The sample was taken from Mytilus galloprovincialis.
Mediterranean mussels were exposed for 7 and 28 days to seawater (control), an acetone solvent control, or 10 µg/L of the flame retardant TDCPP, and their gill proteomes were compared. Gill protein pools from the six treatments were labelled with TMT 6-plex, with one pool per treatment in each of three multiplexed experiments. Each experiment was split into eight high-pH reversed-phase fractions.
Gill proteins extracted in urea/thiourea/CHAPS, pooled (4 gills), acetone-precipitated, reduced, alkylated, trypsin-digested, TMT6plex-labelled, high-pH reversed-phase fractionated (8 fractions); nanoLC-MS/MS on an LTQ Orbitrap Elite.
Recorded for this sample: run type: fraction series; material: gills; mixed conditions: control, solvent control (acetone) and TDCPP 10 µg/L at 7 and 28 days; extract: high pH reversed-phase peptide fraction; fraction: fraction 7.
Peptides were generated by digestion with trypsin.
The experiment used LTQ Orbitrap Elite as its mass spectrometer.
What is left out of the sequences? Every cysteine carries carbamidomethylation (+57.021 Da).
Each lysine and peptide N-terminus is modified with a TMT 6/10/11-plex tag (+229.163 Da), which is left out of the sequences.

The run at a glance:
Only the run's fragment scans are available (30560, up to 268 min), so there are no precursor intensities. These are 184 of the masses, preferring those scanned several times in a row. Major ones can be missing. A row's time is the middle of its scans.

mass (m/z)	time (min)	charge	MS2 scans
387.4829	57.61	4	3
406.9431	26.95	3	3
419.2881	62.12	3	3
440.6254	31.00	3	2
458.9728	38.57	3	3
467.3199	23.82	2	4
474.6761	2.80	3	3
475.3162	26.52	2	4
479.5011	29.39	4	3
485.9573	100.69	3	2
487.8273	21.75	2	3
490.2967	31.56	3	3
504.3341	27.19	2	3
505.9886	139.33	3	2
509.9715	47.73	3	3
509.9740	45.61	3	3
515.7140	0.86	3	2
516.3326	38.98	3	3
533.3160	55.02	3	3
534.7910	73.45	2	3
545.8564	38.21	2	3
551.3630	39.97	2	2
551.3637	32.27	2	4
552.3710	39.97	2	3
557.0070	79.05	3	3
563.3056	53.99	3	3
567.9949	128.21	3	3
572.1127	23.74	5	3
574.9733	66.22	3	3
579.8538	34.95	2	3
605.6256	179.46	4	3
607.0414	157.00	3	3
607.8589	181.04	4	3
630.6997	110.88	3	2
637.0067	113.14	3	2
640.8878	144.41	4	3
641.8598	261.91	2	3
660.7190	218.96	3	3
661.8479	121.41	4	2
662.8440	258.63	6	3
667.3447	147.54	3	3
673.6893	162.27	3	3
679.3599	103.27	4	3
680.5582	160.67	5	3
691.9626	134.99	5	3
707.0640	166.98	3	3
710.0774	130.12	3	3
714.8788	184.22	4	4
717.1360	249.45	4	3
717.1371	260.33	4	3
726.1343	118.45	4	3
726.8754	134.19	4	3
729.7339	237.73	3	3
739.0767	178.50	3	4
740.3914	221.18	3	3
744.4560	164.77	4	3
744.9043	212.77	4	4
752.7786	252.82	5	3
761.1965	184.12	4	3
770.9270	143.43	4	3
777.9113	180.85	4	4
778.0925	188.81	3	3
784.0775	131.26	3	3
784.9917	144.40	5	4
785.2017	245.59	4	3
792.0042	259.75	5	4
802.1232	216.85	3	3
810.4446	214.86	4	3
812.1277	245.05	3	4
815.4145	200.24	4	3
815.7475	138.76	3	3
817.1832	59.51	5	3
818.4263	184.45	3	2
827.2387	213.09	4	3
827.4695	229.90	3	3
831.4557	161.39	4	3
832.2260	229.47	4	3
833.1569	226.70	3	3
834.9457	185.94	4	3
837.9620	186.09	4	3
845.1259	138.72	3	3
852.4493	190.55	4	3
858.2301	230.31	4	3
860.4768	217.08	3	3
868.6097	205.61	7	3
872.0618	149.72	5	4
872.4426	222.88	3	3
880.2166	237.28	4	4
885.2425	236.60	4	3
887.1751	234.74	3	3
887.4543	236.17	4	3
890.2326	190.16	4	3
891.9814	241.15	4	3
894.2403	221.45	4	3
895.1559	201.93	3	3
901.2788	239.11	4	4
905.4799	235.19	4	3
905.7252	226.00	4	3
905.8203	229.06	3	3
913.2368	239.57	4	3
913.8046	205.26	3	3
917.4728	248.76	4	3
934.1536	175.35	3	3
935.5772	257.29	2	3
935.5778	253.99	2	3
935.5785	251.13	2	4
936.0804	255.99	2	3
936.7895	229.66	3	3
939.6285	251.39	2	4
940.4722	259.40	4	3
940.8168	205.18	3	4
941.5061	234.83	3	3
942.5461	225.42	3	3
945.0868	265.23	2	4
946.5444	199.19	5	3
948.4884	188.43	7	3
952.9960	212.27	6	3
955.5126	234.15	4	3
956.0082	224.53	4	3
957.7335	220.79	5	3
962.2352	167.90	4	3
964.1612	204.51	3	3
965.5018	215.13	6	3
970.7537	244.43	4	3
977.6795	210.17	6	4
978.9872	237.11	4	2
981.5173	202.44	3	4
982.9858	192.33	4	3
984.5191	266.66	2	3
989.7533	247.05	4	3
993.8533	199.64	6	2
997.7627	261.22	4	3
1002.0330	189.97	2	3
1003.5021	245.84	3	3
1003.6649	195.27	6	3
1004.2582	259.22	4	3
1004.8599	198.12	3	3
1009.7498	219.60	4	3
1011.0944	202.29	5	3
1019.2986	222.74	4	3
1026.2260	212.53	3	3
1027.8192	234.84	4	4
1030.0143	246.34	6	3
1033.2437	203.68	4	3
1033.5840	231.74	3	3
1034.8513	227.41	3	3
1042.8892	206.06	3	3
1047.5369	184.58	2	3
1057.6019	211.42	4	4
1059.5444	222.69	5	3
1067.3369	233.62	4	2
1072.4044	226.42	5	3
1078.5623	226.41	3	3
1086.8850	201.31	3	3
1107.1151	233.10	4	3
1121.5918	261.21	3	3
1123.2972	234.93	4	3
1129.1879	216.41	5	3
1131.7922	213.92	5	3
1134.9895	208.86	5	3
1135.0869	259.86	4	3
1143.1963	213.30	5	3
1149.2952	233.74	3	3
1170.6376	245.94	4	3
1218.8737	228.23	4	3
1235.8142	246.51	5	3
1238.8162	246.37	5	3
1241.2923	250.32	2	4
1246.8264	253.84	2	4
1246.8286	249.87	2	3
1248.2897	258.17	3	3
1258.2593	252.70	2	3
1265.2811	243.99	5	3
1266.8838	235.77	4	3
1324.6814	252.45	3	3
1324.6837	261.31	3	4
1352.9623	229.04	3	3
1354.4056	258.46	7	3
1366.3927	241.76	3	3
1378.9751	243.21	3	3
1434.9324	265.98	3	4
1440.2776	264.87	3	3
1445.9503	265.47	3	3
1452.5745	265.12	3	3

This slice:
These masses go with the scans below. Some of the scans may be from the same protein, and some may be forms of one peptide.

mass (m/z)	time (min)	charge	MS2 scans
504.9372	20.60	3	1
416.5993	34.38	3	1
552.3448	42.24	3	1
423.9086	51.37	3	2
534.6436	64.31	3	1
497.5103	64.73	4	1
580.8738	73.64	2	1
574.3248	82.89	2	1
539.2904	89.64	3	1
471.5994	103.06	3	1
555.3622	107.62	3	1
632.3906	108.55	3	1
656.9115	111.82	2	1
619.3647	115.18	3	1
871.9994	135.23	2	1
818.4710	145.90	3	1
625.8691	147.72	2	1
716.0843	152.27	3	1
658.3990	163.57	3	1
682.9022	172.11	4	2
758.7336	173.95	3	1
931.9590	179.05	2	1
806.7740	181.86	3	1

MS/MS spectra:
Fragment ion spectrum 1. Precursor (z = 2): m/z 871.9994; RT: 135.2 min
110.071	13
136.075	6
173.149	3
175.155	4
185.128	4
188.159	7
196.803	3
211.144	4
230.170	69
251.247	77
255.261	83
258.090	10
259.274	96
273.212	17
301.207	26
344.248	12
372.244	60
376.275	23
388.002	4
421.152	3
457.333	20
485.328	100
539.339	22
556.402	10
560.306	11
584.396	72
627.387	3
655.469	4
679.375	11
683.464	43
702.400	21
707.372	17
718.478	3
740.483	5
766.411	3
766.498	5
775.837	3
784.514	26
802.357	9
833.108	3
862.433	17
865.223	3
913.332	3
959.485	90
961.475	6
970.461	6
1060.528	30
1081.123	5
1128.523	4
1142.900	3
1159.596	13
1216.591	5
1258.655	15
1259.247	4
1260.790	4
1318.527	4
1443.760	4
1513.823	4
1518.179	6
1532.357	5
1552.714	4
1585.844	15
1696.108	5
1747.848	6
Ranking:
- AALVVTPCYYK 99%
Protein: 4-hydroxy-2-oxoglutarate aldolase, mitochondrial (MGAL_10B085521, A0A8B6FW84)
Fragment ions:
376.275,y1
539.339,y2
702.400,y3
862.433,y4
959.485,y5
1060.528,y6
1159.596,y7
301.207,b1
372.244,b2
485.328,b3
584.396,b4
683.464,b5
784.514,b6
766.498,b6-H2O
273.212,a1
344.248,a2
457.333,a3
556.402,a4
655.469,a5
185.128,int(AL)
258.090,int(PC)
421.152,int(PCY)
136.075,immonium Y
230.170,whole tag

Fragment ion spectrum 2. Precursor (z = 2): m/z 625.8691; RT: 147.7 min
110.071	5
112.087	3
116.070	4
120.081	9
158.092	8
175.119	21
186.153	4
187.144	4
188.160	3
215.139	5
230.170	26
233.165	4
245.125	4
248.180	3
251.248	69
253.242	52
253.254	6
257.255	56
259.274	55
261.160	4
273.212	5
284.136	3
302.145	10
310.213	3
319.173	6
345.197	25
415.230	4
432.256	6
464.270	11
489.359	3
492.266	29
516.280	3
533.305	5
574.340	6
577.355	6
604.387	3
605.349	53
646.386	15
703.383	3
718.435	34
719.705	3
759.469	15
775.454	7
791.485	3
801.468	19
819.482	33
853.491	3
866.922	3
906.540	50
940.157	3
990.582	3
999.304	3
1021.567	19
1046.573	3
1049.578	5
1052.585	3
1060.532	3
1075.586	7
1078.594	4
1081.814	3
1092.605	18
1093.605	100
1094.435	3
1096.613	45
Ranking:
- DFILTIGSR 99%
Protein: Formimidoyltransferase-cyclodeaminase (MGAL_10B006279, A0A8B6BG81)
Fragment ions:
175.119,y1
319.173,y3
432.256,y4
533.305,y5
646.386,y6
759.469,y7
906.540,y8
345.197,b1
492.266,b2
605.349,b3
718.435,b4
819.482,b5
158.092,y1-NH3
245.125,y2-NH3
302.145,y3-NH3
415.230,y4-NH3
516.280,y5-NH3
801.468,b5-H2O
464.270,a2
577.355,a3
791.485,a5
112.087,immonium R-NH3
120.081,immonium F
230.170,whole tag

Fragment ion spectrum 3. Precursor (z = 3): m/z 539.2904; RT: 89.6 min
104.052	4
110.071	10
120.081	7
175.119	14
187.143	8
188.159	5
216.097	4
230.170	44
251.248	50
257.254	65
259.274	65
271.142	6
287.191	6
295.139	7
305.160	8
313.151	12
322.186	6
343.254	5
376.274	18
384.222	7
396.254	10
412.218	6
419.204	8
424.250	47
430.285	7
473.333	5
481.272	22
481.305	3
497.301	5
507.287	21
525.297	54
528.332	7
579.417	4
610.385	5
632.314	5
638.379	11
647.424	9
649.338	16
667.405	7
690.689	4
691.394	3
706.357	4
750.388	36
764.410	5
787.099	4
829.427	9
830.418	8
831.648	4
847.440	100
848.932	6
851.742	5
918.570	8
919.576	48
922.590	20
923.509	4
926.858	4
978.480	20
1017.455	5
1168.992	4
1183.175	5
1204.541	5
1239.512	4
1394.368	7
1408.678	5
Ranking:
- GHTIMPTNVNFR 99%
Protein: S-methyl-5'-thioadenosine phosphorylase (MGAL_10B008149, A0A8B6EJH7)
Fragment ions:
175.119,y1
322.186,y2
649.338,y5
750.388,y6
847.440,y7
978.480,y8
287.191,b1
424.250,b2
525.297,b3
638.379,b4
305.160,y2-NH3
419.204,y3-NH3
632.314,y5-NH3
829.427,y7-H2O
830.418,y7-NH3
507.287,b3-H2O
396.254,a2
497.301,a3
610.385,a4
216.097,int(TN)
295.139,int(PTN-H2O)
313.151,int(PTN)
412.218,int(PTNV)
104.052,immonium M
110.071,immonium H
120.081,immonium F
230.170,whole tag

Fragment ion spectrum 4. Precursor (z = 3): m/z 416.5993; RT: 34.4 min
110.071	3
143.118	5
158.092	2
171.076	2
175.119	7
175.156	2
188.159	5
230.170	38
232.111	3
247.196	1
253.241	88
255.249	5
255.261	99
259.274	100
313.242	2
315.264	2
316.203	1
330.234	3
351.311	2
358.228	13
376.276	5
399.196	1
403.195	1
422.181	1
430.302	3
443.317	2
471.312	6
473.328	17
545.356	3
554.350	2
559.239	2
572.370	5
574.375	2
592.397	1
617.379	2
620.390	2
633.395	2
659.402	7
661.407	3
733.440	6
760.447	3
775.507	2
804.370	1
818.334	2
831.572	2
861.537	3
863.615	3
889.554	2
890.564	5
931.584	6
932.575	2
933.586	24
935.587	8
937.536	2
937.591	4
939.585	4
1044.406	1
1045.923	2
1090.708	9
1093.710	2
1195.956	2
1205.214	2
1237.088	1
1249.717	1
Ranking:
- QLTSGKR 90%
Protein: Uncharacterized protein (MGAL_10B077959, A0A8B6D786)
Fragment ions:
175.119,y1
890.564,y6
358.228,b1
471.312,b2
572.370,b3
659.402,b4
158.092,y1-NH3
760.447,y5-NH3
554.350,b3-H2O
330.234,a1
443.317,a2
230.170,whole tag

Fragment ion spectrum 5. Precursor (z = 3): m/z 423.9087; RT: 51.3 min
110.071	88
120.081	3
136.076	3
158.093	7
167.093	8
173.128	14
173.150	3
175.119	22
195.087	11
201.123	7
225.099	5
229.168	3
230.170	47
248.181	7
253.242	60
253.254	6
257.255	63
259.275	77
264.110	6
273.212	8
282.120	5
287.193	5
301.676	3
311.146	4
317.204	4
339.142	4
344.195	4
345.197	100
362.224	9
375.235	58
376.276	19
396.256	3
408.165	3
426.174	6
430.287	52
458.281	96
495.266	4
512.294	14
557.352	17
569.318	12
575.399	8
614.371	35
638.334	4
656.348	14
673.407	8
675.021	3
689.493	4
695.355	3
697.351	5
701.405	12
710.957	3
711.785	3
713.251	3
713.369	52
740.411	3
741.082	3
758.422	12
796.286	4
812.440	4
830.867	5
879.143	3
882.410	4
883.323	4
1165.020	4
Ranking:
- DIVGSGHSIR 99%
Protein: non-specific serine/threonine protein kinase (MGAL_10B089353, A0A8B6EE61)
Fragment ions:
175.119,y1
375.235,y3
512.294,y4
569.318,y5
656.348,y6
713.369,y7
812.440,y8
345.197,b1
458.281,b2
557.352,b3
614.371,b4
701.405,b5
758.422,b6
158.093,y1-NH3
495.266,y4-NH3
638.334,y6-H2O
695.355,y7-H2O
740.411,b6-H2O
317.204,a1
430.287,a2
673.407,a5
167.093,int(GH-CO)
173.128,int(SI-CO)
195.087,int(GH)
201.123,int(SI)
225.099,int(HS)
264.110,int(SGH-H2O)
282.120,int(SGH)
339.142,int(GSGH)
110.071,immonium H
230.170,whole tag

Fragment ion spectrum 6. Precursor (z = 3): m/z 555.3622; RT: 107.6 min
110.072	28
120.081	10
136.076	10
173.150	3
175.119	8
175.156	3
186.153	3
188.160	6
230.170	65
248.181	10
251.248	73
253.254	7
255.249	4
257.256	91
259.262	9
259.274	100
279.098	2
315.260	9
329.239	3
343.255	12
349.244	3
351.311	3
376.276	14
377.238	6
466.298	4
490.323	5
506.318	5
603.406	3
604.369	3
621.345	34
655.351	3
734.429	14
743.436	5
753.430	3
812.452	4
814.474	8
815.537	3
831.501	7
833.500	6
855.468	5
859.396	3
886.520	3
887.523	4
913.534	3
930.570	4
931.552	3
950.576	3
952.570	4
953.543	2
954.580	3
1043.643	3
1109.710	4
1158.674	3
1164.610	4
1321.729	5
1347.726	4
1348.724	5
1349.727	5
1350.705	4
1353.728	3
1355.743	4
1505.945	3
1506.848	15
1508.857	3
Ranking:
- FILAEQKK 90%
Protein: fructose-bisphosphatase (MGAL_10B059174, A0A8B6FY69)
Fragment ions:
376.276,y1
377.238,b1
490.323,b2
603.406,b3
931.552,b6
913.534,b6-H2O
349.244,a1
120.081,immonium F
230.170,whole tag

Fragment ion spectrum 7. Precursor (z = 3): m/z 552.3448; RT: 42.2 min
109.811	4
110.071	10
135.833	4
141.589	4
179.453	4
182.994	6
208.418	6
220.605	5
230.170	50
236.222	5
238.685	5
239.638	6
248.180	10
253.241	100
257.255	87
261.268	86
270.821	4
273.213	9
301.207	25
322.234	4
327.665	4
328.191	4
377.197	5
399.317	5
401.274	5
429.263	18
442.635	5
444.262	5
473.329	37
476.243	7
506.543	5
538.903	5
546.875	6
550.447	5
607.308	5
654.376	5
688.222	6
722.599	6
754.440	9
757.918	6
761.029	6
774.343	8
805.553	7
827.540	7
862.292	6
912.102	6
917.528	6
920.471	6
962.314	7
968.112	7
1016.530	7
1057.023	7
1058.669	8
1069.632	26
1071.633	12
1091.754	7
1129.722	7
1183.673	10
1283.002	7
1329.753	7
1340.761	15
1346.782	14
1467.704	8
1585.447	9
Ranking:
- AQPAGGKNPK 90%
Protein: Cilia- and flagella-associated protein 46 (MGAL_10B045638, A0A8B6CHP5)
Fragment ions:
473.329,y2
1058.669,y6
301.207,b1
429.263,b2
654.376,b5
273.213,a1
401.274,a2
230.170,whole tag

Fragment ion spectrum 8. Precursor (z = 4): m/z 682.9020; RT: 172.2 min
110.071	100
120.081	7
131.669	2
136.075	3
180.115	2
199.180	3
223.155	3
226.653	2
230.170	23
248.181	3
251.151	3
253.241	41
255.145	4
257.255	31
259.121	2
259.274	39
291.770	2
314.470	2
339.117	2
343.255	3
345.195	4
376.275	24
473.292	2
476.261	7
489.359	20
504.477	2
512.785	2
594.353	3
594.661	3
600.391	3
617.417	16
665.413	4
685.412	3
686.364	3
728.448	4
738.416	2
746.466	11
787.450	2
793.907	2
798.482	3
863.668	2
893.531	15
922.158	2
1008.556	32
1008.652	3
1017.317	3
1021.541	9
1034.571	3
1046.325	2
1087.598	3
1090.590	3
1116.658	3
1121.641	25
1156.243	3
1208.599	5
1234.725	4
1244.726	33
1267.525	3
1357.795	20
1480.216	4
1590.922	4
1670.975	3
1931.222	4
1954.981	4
Ranking:
- SKEELAAGLHLIDFEQLK 99%
Protein: CCDC113/CCDC96 coiled-coil domain-containing protein (MGAL_10B014763, A0A8B6D3W8)
Fragment ions:
376.275,y1
489.359,y2
617.417,y3
746.466,y4
893.531,y5
1008.556,y6
1121.641,y7
1234.725,y8
1116.658,b6
594.353,b7++
1244.726,b8
1357.795,b9
600.391,y3-NH3
728.448,y4-H2O
1590.922,b11-NH3
223.155,int(LH-CO)
251.151,int(LH)
110.071,immonium H
120.081,immonium F
230.170,whole tag

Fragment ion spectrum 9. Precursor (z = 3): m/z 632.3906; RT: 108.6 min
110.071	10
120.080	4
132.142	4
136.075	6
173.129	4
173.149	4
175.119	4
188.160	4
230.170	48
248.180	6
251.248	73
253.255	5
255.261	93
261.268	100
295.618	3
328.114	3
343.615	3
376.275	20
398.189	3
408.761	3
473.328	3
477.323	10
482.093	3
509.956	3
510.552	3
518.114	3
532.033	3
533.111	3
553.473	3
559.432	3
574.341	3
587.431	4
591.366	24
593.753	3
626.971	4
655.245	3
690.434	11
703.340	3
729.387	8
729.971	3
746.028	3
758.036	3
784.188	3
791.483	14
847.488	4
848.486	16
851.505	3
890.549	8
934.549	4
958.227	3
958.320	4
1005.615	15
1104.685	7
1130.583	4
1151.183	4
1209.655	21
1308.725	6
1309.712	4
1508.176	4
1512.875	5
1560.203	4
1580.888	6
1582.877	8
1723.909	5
Ranking:
- KVGFDVTVNTK 99%
Protein: Enoyl reductase (ER) domain-containing protein (MGAL_10B049212, A0A8B6FNZ7)
Fragment ions:
376.275,y1
477.323,y2
591.366,y3
690.434,y4
791.483,y5
890.549,y6
1209.655,y9
1308.725,y10
587.431,b1
1005.615,b5
1104.685,b6
574.341,y3-NH3
559.432,a1
120.080,immonium F
230.170,whole tag

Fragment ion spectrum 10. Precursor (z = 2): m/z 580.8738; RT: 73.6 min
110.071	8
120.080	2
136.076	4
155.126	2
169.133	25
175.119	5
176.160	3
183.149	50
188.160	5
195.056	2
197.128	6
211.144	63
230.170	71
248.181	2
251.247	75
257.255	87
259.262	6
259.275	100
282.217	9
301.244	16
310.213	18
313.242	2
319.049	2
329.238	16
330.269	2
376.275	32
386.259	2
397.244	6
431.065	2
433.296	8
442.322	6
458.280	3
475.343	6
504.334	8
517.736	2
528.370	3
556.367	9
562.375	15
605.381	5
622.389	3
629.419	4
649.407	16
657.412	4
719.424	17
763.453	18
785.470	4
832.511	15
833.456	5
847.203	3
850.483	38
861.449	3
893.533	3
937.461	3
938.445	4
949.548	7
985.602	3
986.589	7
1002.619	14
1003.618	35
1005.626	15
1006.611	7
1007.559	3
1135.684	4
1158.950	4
Ranking:
- VINTAGK 99%
Protein: Probable D-lactate dehydrogenase, mitochondrial (MGAL_10B078914, A0A8B6G707)
Fragment ions:
376.275,y1
433.296,y2
504.334,y3
605.381,y4
719.424,y5
832.511,y6
329.238,b1
442.322,b2
556.367,b3
657.412,b4
785.470,b6
301.244,a1
528.370,a3
629.419,a4
230.170,whole tag

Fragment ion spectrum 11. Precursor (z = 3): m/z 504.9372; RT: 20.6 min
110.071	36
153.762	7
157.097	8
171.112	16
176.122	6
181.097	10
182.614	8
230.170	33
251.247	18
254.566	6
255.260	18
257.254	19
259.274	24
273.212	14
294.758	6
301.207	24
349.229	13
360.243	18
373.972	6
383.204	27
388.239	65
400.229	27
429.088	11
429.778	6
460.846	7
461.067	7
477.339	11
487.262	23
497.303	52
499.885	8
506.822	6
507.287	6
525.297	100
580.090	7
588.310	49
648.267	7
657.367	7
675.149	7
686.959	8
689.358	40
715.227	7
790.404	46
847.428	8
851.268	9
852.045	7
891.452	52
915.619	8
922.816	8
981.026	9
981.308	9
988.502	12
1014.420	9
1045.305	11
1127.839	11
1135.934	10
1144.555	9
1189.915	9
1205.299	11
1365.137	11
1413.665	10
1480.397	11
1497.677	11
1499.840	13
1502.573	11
Ranking:
- ASHPTTTTSPAGR 99%
Protein: Cilia- and flagella-associated protein 46 (MGAL_10B045638, A0A8B6CHP5)
Fragment ions:
400.229,y4
487.262,y5
588.310,y6
689.358,y7
790.404,y8
891.452,y9
988.502,y10
301.207,b1
388.239,b2
525.297,b3
383.204,y4-NH3
507.287,b3-H2O
273.212,a1
360.243,a2
497.303,a3
110.071,immonium H
230.170,whole tag

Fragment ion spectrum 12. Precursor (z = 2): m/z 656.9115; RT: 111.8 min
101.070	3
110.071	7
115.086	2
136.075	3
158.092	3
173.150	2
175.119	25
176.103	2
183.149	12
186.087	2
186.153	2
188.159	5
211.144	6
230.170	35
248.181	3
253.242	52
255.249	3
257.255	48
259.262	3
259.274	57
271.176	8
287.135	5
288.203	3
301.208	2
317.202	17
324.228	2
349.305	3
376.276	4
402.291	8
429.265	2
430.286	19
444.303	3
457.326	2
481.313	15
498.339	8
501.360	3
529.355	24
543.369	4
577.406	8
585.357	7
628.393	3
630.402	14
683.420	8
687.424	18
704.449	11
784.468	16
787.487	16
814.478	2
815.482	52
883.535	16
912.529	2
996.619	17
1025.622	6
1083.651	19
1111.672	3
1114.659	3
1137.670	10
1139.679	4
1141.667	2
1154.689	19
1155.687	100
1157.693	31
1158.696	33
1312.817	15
Ranking:
- SLVTGQPILR 99%
Protein: Androglobin (MGAL_10B065436, A0A8B6EPP0)
Fragment ions:
175.119,y1
288.203,y2
498.339,y4
683.420,y6
784.468,y7
883.535,y8
996.619,y9
317.202,b1
430.286,b2
529.355,b3
630.402,b4
687.424,b5
815.482,b6
912.529,b7
1025.622,b8
158.092,y1-NH3
271.176,y2-NH3
481.313,y4-NH3
402.291,a2
501.360,a3
787.487,a6
1312.817,prec
287.135,int(TGQ)
324.228,int(PIL)
101.070,immonium Q
230.170,whole tag

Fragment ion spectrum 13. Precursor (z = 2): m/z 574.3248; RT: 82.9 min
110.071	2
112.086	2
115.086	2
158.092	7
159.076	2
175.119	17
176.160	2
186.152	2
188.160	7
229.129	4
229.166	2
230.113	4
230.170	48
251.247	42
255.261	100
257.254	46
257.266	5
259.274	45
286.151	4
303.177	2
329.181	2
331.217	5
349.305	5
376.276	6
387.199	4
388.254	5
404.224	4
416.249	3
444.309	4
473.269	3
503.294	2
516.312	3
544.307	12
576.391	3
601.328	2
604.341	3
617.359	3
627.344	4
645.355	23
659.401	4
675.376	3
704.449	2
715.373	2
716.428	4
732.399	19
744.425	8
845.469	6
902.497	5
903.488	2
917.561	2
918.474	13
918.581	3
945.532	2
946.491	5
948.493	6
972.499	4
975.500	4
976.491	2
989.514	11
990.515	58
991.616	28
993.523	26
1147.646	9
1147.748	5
Ranking:
- WGATVTGAR 99%
Protein: Formimidoyltransferase-cyclodeaminase (MGAL_10B006279, A0A8B6BG81)
Fragment ions:
175.119,y1
303.177,y3
404.224,y4
503.294,y5
604.341,y6
675.376,y7
732.399,y8
416.249,b1
473.269,b2
544.307,b3
645.355,b4
744.425,b5
845.469,b6
902.497,b7
158.092,y1-NH3
229.129,y2-NH3
286.151,y3-NH3
387.199,y4-NH3
715.373,y8-NH3
627.344,b4-H2O
388.254,a1
516.312,a3
617.359,a4
716.428,a5
1147.646,prec
230.113,int(GAT)
329.181,int(GATV)
112.086,immonium R-NH3
230.170,whole tag

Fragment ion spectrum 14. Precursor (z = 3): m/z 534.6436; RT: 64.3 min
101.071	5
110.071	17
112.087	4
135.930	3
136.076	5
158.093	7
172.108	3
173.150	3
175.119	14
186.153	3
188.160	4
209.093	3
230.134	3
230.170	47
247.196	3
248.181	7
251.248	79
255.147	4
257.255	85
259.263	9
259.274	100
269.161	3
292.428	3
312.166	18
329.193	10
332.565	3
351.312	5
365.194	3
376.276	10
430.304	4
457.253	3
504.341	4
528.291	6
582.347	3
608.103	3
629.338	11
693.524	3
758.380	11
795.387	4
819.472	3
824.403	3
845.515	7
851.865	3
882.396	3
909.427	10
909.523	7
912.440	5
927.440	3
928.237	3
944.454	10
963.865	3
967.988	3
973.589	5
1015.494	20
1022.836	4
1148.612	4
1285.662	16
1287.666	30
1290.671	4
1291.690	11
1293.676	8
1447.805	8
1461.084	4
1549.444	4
Ranking:
- KAWETAQPGR 99%
Protein: Androglobin (MGAL_10B065436, A0A8B6EPP0)
Fragment ions:
175.119,y1
329.193,y3
457.253,y4
528.291,y5
629.338,y6
758.380,y7
944.454,y8
1015.494,y9
973.589,b4
158.093,y1-NH3
312.166,y3-NH3
927.440,y8-NH3
101.071,immonium Q
112.087,immonium R-NH3
230.170,whole tag

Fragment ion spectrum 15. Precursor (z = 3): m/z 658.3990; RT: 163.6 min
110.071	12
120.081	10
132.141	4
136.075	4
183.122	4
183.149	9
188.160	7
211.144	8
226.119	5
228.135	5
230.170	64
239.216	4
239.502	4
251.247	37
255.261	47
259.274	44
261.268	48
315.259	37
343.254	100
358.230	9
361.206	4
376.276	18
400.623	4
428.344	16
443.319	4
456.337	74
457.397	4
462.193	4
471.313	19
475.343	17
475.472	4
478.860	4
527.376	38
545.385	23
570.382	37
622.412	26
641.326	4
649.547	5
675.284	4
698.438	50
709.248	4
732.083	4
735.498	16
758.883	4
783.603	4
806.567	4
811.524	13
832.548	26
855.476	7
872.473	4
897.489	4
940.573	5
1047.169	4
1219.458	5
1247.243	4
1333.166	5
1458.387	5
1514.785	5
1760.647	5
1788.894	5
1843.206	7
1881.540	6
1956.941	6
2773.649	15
Ranking:
- QIVQINESPLFVK 99%
Protein: COP9 signalosome complex subunit 6 (MGAL_10B013693, A0A8B6CPB5)
Fragment ions:
376.276,y1
475.343,y2
622.412,y3
735.498,y4
832.548,y5
358.230,b1
471.313,b2
570.382,b3
698.438,b4
811.524,b5
443.319,a2
120.081,immonium F
230.170,whole tag

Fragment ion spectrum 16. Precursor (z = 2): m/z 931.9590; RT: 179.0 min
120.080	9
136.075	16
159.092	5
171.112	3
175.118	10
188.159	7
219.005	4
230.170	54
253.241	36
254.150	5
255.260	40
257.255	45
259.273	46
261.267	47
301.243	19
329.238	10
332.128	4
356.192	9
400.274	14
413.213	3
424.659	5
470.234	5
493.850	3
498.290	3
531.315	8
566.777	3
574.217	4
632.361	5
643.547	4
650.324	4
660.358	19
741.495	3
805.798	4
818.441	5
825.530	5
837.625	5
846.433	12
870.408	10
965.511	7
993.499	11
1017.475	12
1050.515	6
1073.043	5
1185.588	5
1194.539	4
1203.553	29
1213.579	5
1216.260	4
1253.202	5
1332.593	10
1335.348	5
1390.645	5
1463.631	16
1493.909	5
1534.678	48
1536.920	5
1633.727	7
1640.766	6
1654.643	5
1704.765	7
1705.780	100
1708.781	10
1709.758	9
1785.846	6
Ranking:
- VAMEWFGYYGGPTR 99%
Protein: 4-hydroxy-2-oxoglutarate aldolase, mitochondrial (MGAL_10B085521, A0A8B6FW84)
Fragment ions:
175.118,y1
650.324,y6
870.408,y8
1017.475,y9
1203.553,y10
1332.593,y11
1463.631,y12
1534.678,y13
329.238,b1
400.274,b2
531.315,b3
660.358,b4
846.433,b5
993.499,b6
1050.515,b7
1213.579,b8
356.192,y3-NH3
413.213,y4-NH3
470.234,y5-NH3
301.243,a1
632.361,a4
818.441,a5
965.511,a6
1185.588,a8
332.128,int(AME)
120.080,immonium F
136.075,immonium Y
159.092,immonium W
230.170,whole tag

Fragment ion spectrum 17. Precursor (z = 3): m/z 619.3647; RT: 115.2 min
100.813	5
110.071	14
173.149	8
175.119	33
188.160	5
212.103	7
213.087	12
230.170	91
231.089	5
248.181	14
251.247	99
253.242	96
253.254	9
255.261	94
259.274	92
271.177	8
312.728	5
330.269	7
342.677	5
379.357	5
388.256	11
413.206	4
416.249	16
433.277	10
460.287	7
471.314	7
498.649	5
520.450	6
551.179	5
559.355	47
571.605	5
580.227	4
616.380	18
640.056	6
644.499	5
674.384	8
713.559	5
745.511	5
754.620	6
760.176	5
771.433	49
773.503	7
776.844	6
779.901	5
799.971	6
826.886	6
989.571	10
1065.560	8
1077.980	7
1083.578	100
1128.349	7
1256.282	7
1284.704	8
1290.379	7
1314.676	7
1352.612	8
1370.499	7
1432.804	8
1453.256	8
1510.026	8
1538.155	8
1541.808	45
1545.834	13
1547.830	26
Ranking:
- WKPNTPDVTALR 99%
Protein: non-specific serine/threonine protein kinase (MGAL_10B089353, A0A8B6EE61)
Fragment ions:
175.119,y1
460.287,y4
559.355,y5
674.384,y6
771.433,y7
1083.578,y10
416.249,b1
773.503,b2
271.177,y2-NH3
1065.560,y10-H2O
388.256,a1
745.511,a2
413.206,int(TPDV)
230.170,whole tag

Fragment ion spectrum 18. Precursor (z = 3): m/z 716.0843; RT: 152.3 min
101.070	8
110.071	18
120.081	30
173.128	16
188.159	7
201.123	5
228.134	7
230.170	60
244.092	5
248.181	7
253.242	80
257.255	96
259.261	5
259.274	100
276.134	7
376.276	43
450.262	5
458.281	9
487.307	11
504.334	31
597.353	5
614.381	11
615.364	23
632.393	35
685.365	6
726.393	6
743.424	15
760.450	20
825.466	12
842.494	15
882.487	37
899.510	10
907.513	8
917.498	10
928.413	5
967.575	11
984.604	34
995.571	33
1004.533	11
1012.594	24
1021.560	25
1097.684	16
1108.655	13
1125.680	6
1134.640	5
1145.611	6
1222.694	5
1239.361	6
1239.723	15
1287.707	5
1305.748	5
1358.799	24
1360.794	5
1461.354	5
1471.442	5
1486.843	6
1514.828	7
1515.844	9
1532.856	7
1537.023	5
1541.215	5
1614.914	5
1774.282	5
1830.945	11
Ranking:
- IDRLDGIINFQQQK 99%
Protein: 26S proteasome regulatory subunit N5 (MGAL_10B047561, A0A8B6H6R5)
Fragment ions:
376.276,y1
504.334,y2
632.393,y3
760.450,y4
907.513,y5
1021.560,y6
1134.640,y7
1532.856,y11
458.281,b2
614.381,b3
842.494,b5
899.510,b6
450.262,b6++
1012.594,b7
1125.680,b8
1239.723,b9
1514.828,b11
487.307,y2-NH3
615.364,y3-NH3
743.424,y4-NH3
1004.533,y6-NH3
1287.707,y9-NH3
1515.844,y11-NH3
597.353,b3-NH3
825.466,b5-NH3
882.487,b6-NH3
995.571,b7-NH3
1108.655,b8-NH3
1222.694,b9-NH3
984.604,a7
1097.684,a8
228.134,int(IN)
276.134,int(FQ)
101.070,immonium Q
120.081,immonium F
230.170,whole tag

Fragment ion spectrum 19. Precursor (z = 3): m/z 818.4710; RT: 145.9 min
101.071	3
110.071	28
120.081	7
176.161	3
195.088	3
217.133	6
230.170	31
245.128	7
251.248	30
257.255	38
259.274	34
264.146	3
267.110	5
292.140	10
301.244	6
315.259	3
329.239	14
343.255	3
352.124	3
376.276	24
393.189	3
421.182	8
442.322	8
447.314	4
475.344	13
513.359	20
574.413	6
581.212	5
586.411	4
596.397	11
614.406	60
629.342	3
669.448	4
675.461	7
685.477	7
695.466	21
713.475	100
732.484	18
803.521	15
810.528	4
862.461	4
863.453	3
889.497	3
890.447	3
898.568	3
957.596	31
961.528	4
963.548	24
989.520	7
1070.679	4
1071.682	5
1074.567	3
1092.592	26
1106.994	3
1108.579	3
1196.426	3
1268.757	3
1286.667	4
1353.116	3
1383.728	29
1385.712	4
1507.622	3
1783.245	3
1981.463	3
Ranking:
- VIATVPFIPGHECAGTVVK 99%
Protein: Enoyl reductase (ER) domain-containing protein (MGAL_10B049212, A0A8B6FNZ7)
Fragment ions:
376.276,y1
475.344,y2
574.413,y3
675.461,y4
732.484,y5
803.521,y6
963.548,y7
1092.592,y8
1286.667,y10
1383.728,y11
329.239,b1
442.322,b2
513.359,b3
614.406,b4
713.475,b5
810.528,b6
957.596,b7
1070.679,b8
862.461,y14-NH3++
596.397,b4-H2O
695.466,b5-H2O
301.244,a1
586.411,a4
685.477,a5
195.088,int(GH)
217.133,int(PF-CO)
245.128,int(PF)
267.110,int(HE)
292.140,int(PGH)
421.182,int(PGHE)
581.212,int(PGHEC)
110.071,immonium H
120.081,immonium F
230.170,whole tag
1071.682,b8 iso1

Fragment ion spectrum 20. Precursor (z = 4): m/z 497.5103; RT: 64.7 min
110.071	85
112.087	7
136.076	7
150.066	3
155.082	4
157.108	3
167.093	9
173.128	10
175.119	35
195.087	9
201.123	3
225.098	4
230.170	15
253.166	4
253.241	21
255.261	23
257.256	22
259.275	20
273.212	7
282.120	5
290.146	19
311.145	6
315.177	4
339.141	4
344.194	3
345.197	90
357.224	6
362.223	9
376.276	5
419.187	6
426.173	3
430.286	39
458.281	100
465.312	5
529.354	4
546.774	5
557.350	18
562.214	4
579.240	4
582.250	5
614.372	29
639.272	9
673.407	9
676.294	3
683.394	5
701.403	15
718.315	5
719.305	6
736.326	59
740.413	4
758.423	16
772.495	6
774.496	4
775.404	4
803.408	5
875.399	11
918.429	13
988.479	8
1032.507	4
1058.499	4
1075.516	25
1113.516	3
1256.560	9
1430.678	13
Relative to scan 5, this peptide measures about 717.31 Da heavier. Recurring here: scan 5's b1, b2, b3, b4, b5, b6 and y1. Shifted by that mass: that scan's y7 to 1430.678 (y13 here).
Ranking:
- DIVGSGHSIRPGYEDR 99%
Protein: non-specific serine/threonine protein kinase (MGAL_10B089353, A0A8B6EE61)
Fragment ions:
175.119,y1
290.146,y2
419.187,y3
582.250,y4
639.272,y5
736.326,y6
546.774,y9++
1430.678,y13
345.197,b1
458.281,b2
557.350,b3
614.372,b4
701.403,b5
758.423,b6
157.108,y1-H2O
718.315,y6-H2O
719.305,y6-NH3
875.399,y7-NH3
988.479,y8-NH3
1075.516,y9-NH3
683.394,b5-H2O
740.413,b6-H2O
430.286,a2
529.354,a3
673.407,a5
155.082,int(PG)
167.093,int(GH-CO)
173.128,int(SI-CO)
195.087,int(GH)
201.123,int(SI)
225.098,int(HS)
282.120,int(SGH)
339.141,int(GSGH)
357.224,int(SIR)
562.214,int(PGYED)
110.071,immonium H
112.087,immonium R-NH3
136.076,immonium Y
230.170,whole tag

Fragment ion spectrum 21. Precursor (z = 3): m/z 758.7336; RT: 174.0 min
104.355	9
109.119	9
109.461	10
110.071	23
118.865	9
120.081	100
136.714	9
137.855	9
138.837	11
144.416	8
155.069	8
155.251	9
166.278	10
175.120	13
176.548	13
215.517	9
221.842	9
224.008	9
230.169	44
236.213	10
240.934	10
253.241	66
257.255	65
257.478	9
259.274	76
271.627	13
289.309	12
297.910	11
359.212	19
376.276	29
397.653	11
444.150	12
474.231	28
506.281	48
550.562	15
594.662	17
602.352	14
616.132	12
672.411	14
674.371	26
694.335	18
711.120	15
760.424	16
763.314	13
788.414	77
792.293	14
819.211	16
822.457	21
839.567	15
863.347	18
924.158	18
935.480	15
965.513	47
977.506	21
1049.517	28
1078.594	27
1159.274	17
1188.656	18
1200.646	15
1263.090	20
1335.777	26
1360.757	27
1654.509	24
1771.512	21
Ranking:
- EFPANFNFIILQHSPDR 99%
Protein: Cilia- and flagella-associated protein 46 (MGAL_10B045638, A0A8B6CHP5)
Fragment ions:
175.120,y1
474.231,y4
965.513,y8
1078.594,y9
359.212,b1
506.281,b2
674.371,b4
788.414,b5
935.480,b6
1049.517,b7
110.071,immonium H
120.081,immonium F
230.169,whole tag

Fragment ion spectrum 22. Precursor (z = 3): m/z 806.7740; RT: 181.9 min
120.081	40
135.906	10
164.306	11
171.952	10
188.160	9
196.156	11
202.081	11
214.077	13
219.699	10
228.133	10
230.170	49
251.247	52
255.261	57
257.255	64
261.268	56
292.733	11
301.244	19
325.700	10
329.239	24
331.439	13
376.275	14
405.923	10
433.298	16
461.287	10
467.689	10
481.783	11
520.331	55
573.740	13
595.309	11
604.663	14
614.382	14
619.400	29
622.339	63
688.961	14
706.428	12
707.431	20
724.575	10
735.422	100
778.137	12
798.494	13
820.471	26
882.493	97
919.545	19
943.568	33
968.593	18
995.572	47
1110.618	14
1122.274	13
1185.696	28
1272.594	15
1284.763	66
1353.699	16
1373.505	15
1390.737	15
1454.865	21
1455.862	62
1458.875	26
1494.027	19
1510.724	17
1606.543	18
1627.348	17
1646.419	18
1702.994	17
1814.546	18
Ranking:
- YTQIFINNEFVNSVSGK 99%
Protein: aldehyde dehydrogenase (NAD(+)) (MGAL_10B092380A, A0A8B6DRQ8)
Fragment ions:
376.275,y1
433.298,y2
520.331,y3
619.400,y4
706.428,y5
820.471,y6
919.545,y7
622.339,b3
735.422,b4
882.493,b5
995.572,b6
707.431,a4
120.081,immonium F
230.170,whole tag

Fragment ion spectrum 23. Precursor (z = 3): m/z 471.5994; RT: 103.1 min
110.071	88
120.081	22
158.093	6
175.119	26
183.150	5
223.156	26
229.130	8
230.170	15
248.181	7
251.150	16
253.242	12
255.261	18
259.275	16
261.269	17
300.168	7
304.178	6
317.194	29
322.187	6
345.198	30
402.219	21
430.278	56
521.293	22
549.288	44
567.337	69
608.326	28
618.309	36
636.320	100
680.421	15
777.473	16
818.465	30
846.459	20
Ranking:
- N(deam)GFSPIHIAAR 99%
Protein: RING-type E3 ubiquitin transferase (MGAL_10B063918, A0A8B6CCB1)
Fragment ions:
175.119,y1
317.194,y3
430.278,y4
567.337,y5
680.421,y6
777.473,y7
345.198,b1
402.219,b2
549.288,b3
636.320,b4
846.459,b6
158.093,y1-NH3
229.130,y2-NH3
300.168,y3-NH3
618.309,b4-H2O
521.293,a3
608.326,a4
818.465,a6
223.156,int(IH-CO)
251.150,int(IH)
322.187,int(HIA)
110.071,immonium H
120.081,immonium F
230.170,whole tag

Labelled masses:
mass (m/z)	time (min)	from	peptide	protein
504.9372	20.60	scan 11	ASHPTTTTSPAGR	Cilia- and flagella-associated protein 46 (A0A8B6CHP5)
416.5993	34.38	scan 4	QLTSGKR	Uncharacterized protein (A0A8B6D786)
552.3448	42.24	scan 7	AQPAGGKNPK	Cilia- and flagella-associated protein 46 (A0A8B6CHP5)
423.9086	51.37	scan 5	DIVGSGHSIR	non-specific serine/threonine protein kinase (A0A8B6EE61)
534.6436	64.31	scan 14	KAWETAQPGR	Androglobin (A0A8B6EPP0)
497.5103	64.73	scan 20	DIVGSGHSIRPGYEDR	non-specific serine/threonine protein kinase (A0A8B6EE61)
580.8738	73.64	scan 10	VINTAGK	Probable D-lactate dehydrogenase, mitochondrial (A0A8B6G707)
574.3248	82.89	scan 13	WGATVTGAR	Formimidoyltransferase-cyclodeaminase (A0A8B6BG81)
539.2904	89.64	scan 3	GHTIMPTNVNFR	S-methyl-5'-thioadenosine phosphorylase (A0A8B6EJH7)
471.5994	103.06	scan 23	N(deam)GFSPIHIAAR	RING-type E3 ubiquitin transferase (A0A8B6CCB1)
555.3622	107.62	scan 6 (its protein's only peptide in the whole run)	FILAEQKK	fructose-bisphosphatase (A0A8B6FY69) (rests on one peptide)
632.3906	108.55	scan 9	KVGFDVTVNTK	Enoyl reductase (ER) domain-containing protein (A0A8B6FNZ7)
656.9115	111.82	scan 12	SLVTGQPILR	Androglobin (A0A8B6EPP0)
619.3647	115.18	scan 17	WKPNTPDVTALR	non-specific serine/threonine protein kinase (A0A8B6EE61)
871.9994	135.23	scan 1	AALVVTPCYYK	4-hydroxy-2-oxoglutarate aldolase, mitochondrial (A0A8B6FW84)
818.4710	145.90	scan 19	VIATVPFIPGHECAGTVVK	Enoyl reductase (ER) domain-containing protein (A0A8B6FNZ7)
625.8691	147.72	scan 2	DFILTIGSR	Formimidoyltransferase-cyclodeaminase (A0A8B6BG81)
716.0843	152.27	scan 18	IDRLDGIINFQQQK	26S proteasome regulatory subunit N5 (A0A8B6H6R5)
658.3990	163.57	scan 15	QIVQINESPLFVK	COP9 signalosome complex subunit 6 (A0A8B6CPB5)
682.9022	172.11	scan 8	SKEELAAGLHLIDFEQLK	CCDC113/CCDC96 coiled-coil domain-containing protein (A0A8B6D3W8)
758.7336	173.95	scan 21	EFPANFNFIILQHSPDR	Cilia- and flagella-associated protein 46 (A0A8B6CHP5)
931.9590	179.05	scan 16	VAMEWFGYYGGPTR	4-hydroxy-2-oxoglutarate aldolase, mitochondrial (A0A8B6FW84)
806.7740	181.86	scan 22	YTQIFINNEFVNSVSGK	aldehyde dehydrogenase (NAD(+)) (A0A8B6DRQ8)

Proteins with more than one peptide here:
- Scans 1 and 16: 2 peptides of 4-hydroxy-2-oxoglutarate aldolase, mitochondrial (MGAL_10B085521, A0A8B6FW84). These scans cover residues 12-22 and 170-183 of its 208 residues.
- Scans 2 and 13: 2 peptides of Formimidoyltransferase-cyclodeaminase (MGAL_10B006279, A0A8B6BG81). These scans cover residues 171-179 and 359-367 of its 580 residues.
- Scans 5, 17 and 20: 3 peptides of non-specific serine/threonine protein kinase (MGAL_10B089353, A0A8B6EE61). These scans cover residues 52-67 and 77-88 of its 937 residues.
- Scans 7, 11 and 21: 3 peptides of Cilia- and flagella-associated protein 46 (MGAL_10B045638, A0A8B6CHP5). These scans cover residues 291-303, 2349-2365 and 2378-2387 of its 2877 residues.
- Scans 9 and 19: 2 peptides of Enoyl reductase (ER) domain-containing protein (MGAL_10B049212, A0A8B6FNZ7). These scans cover residues 61-79 and 216-226 of its 355 residues.
- Scans 12 and 14: 2 peptides of Androglobin (MGAL_10B065436, A0A8B6EPP0). These scans cover residues 857-866 and 1542-1551 of its 1760 residues.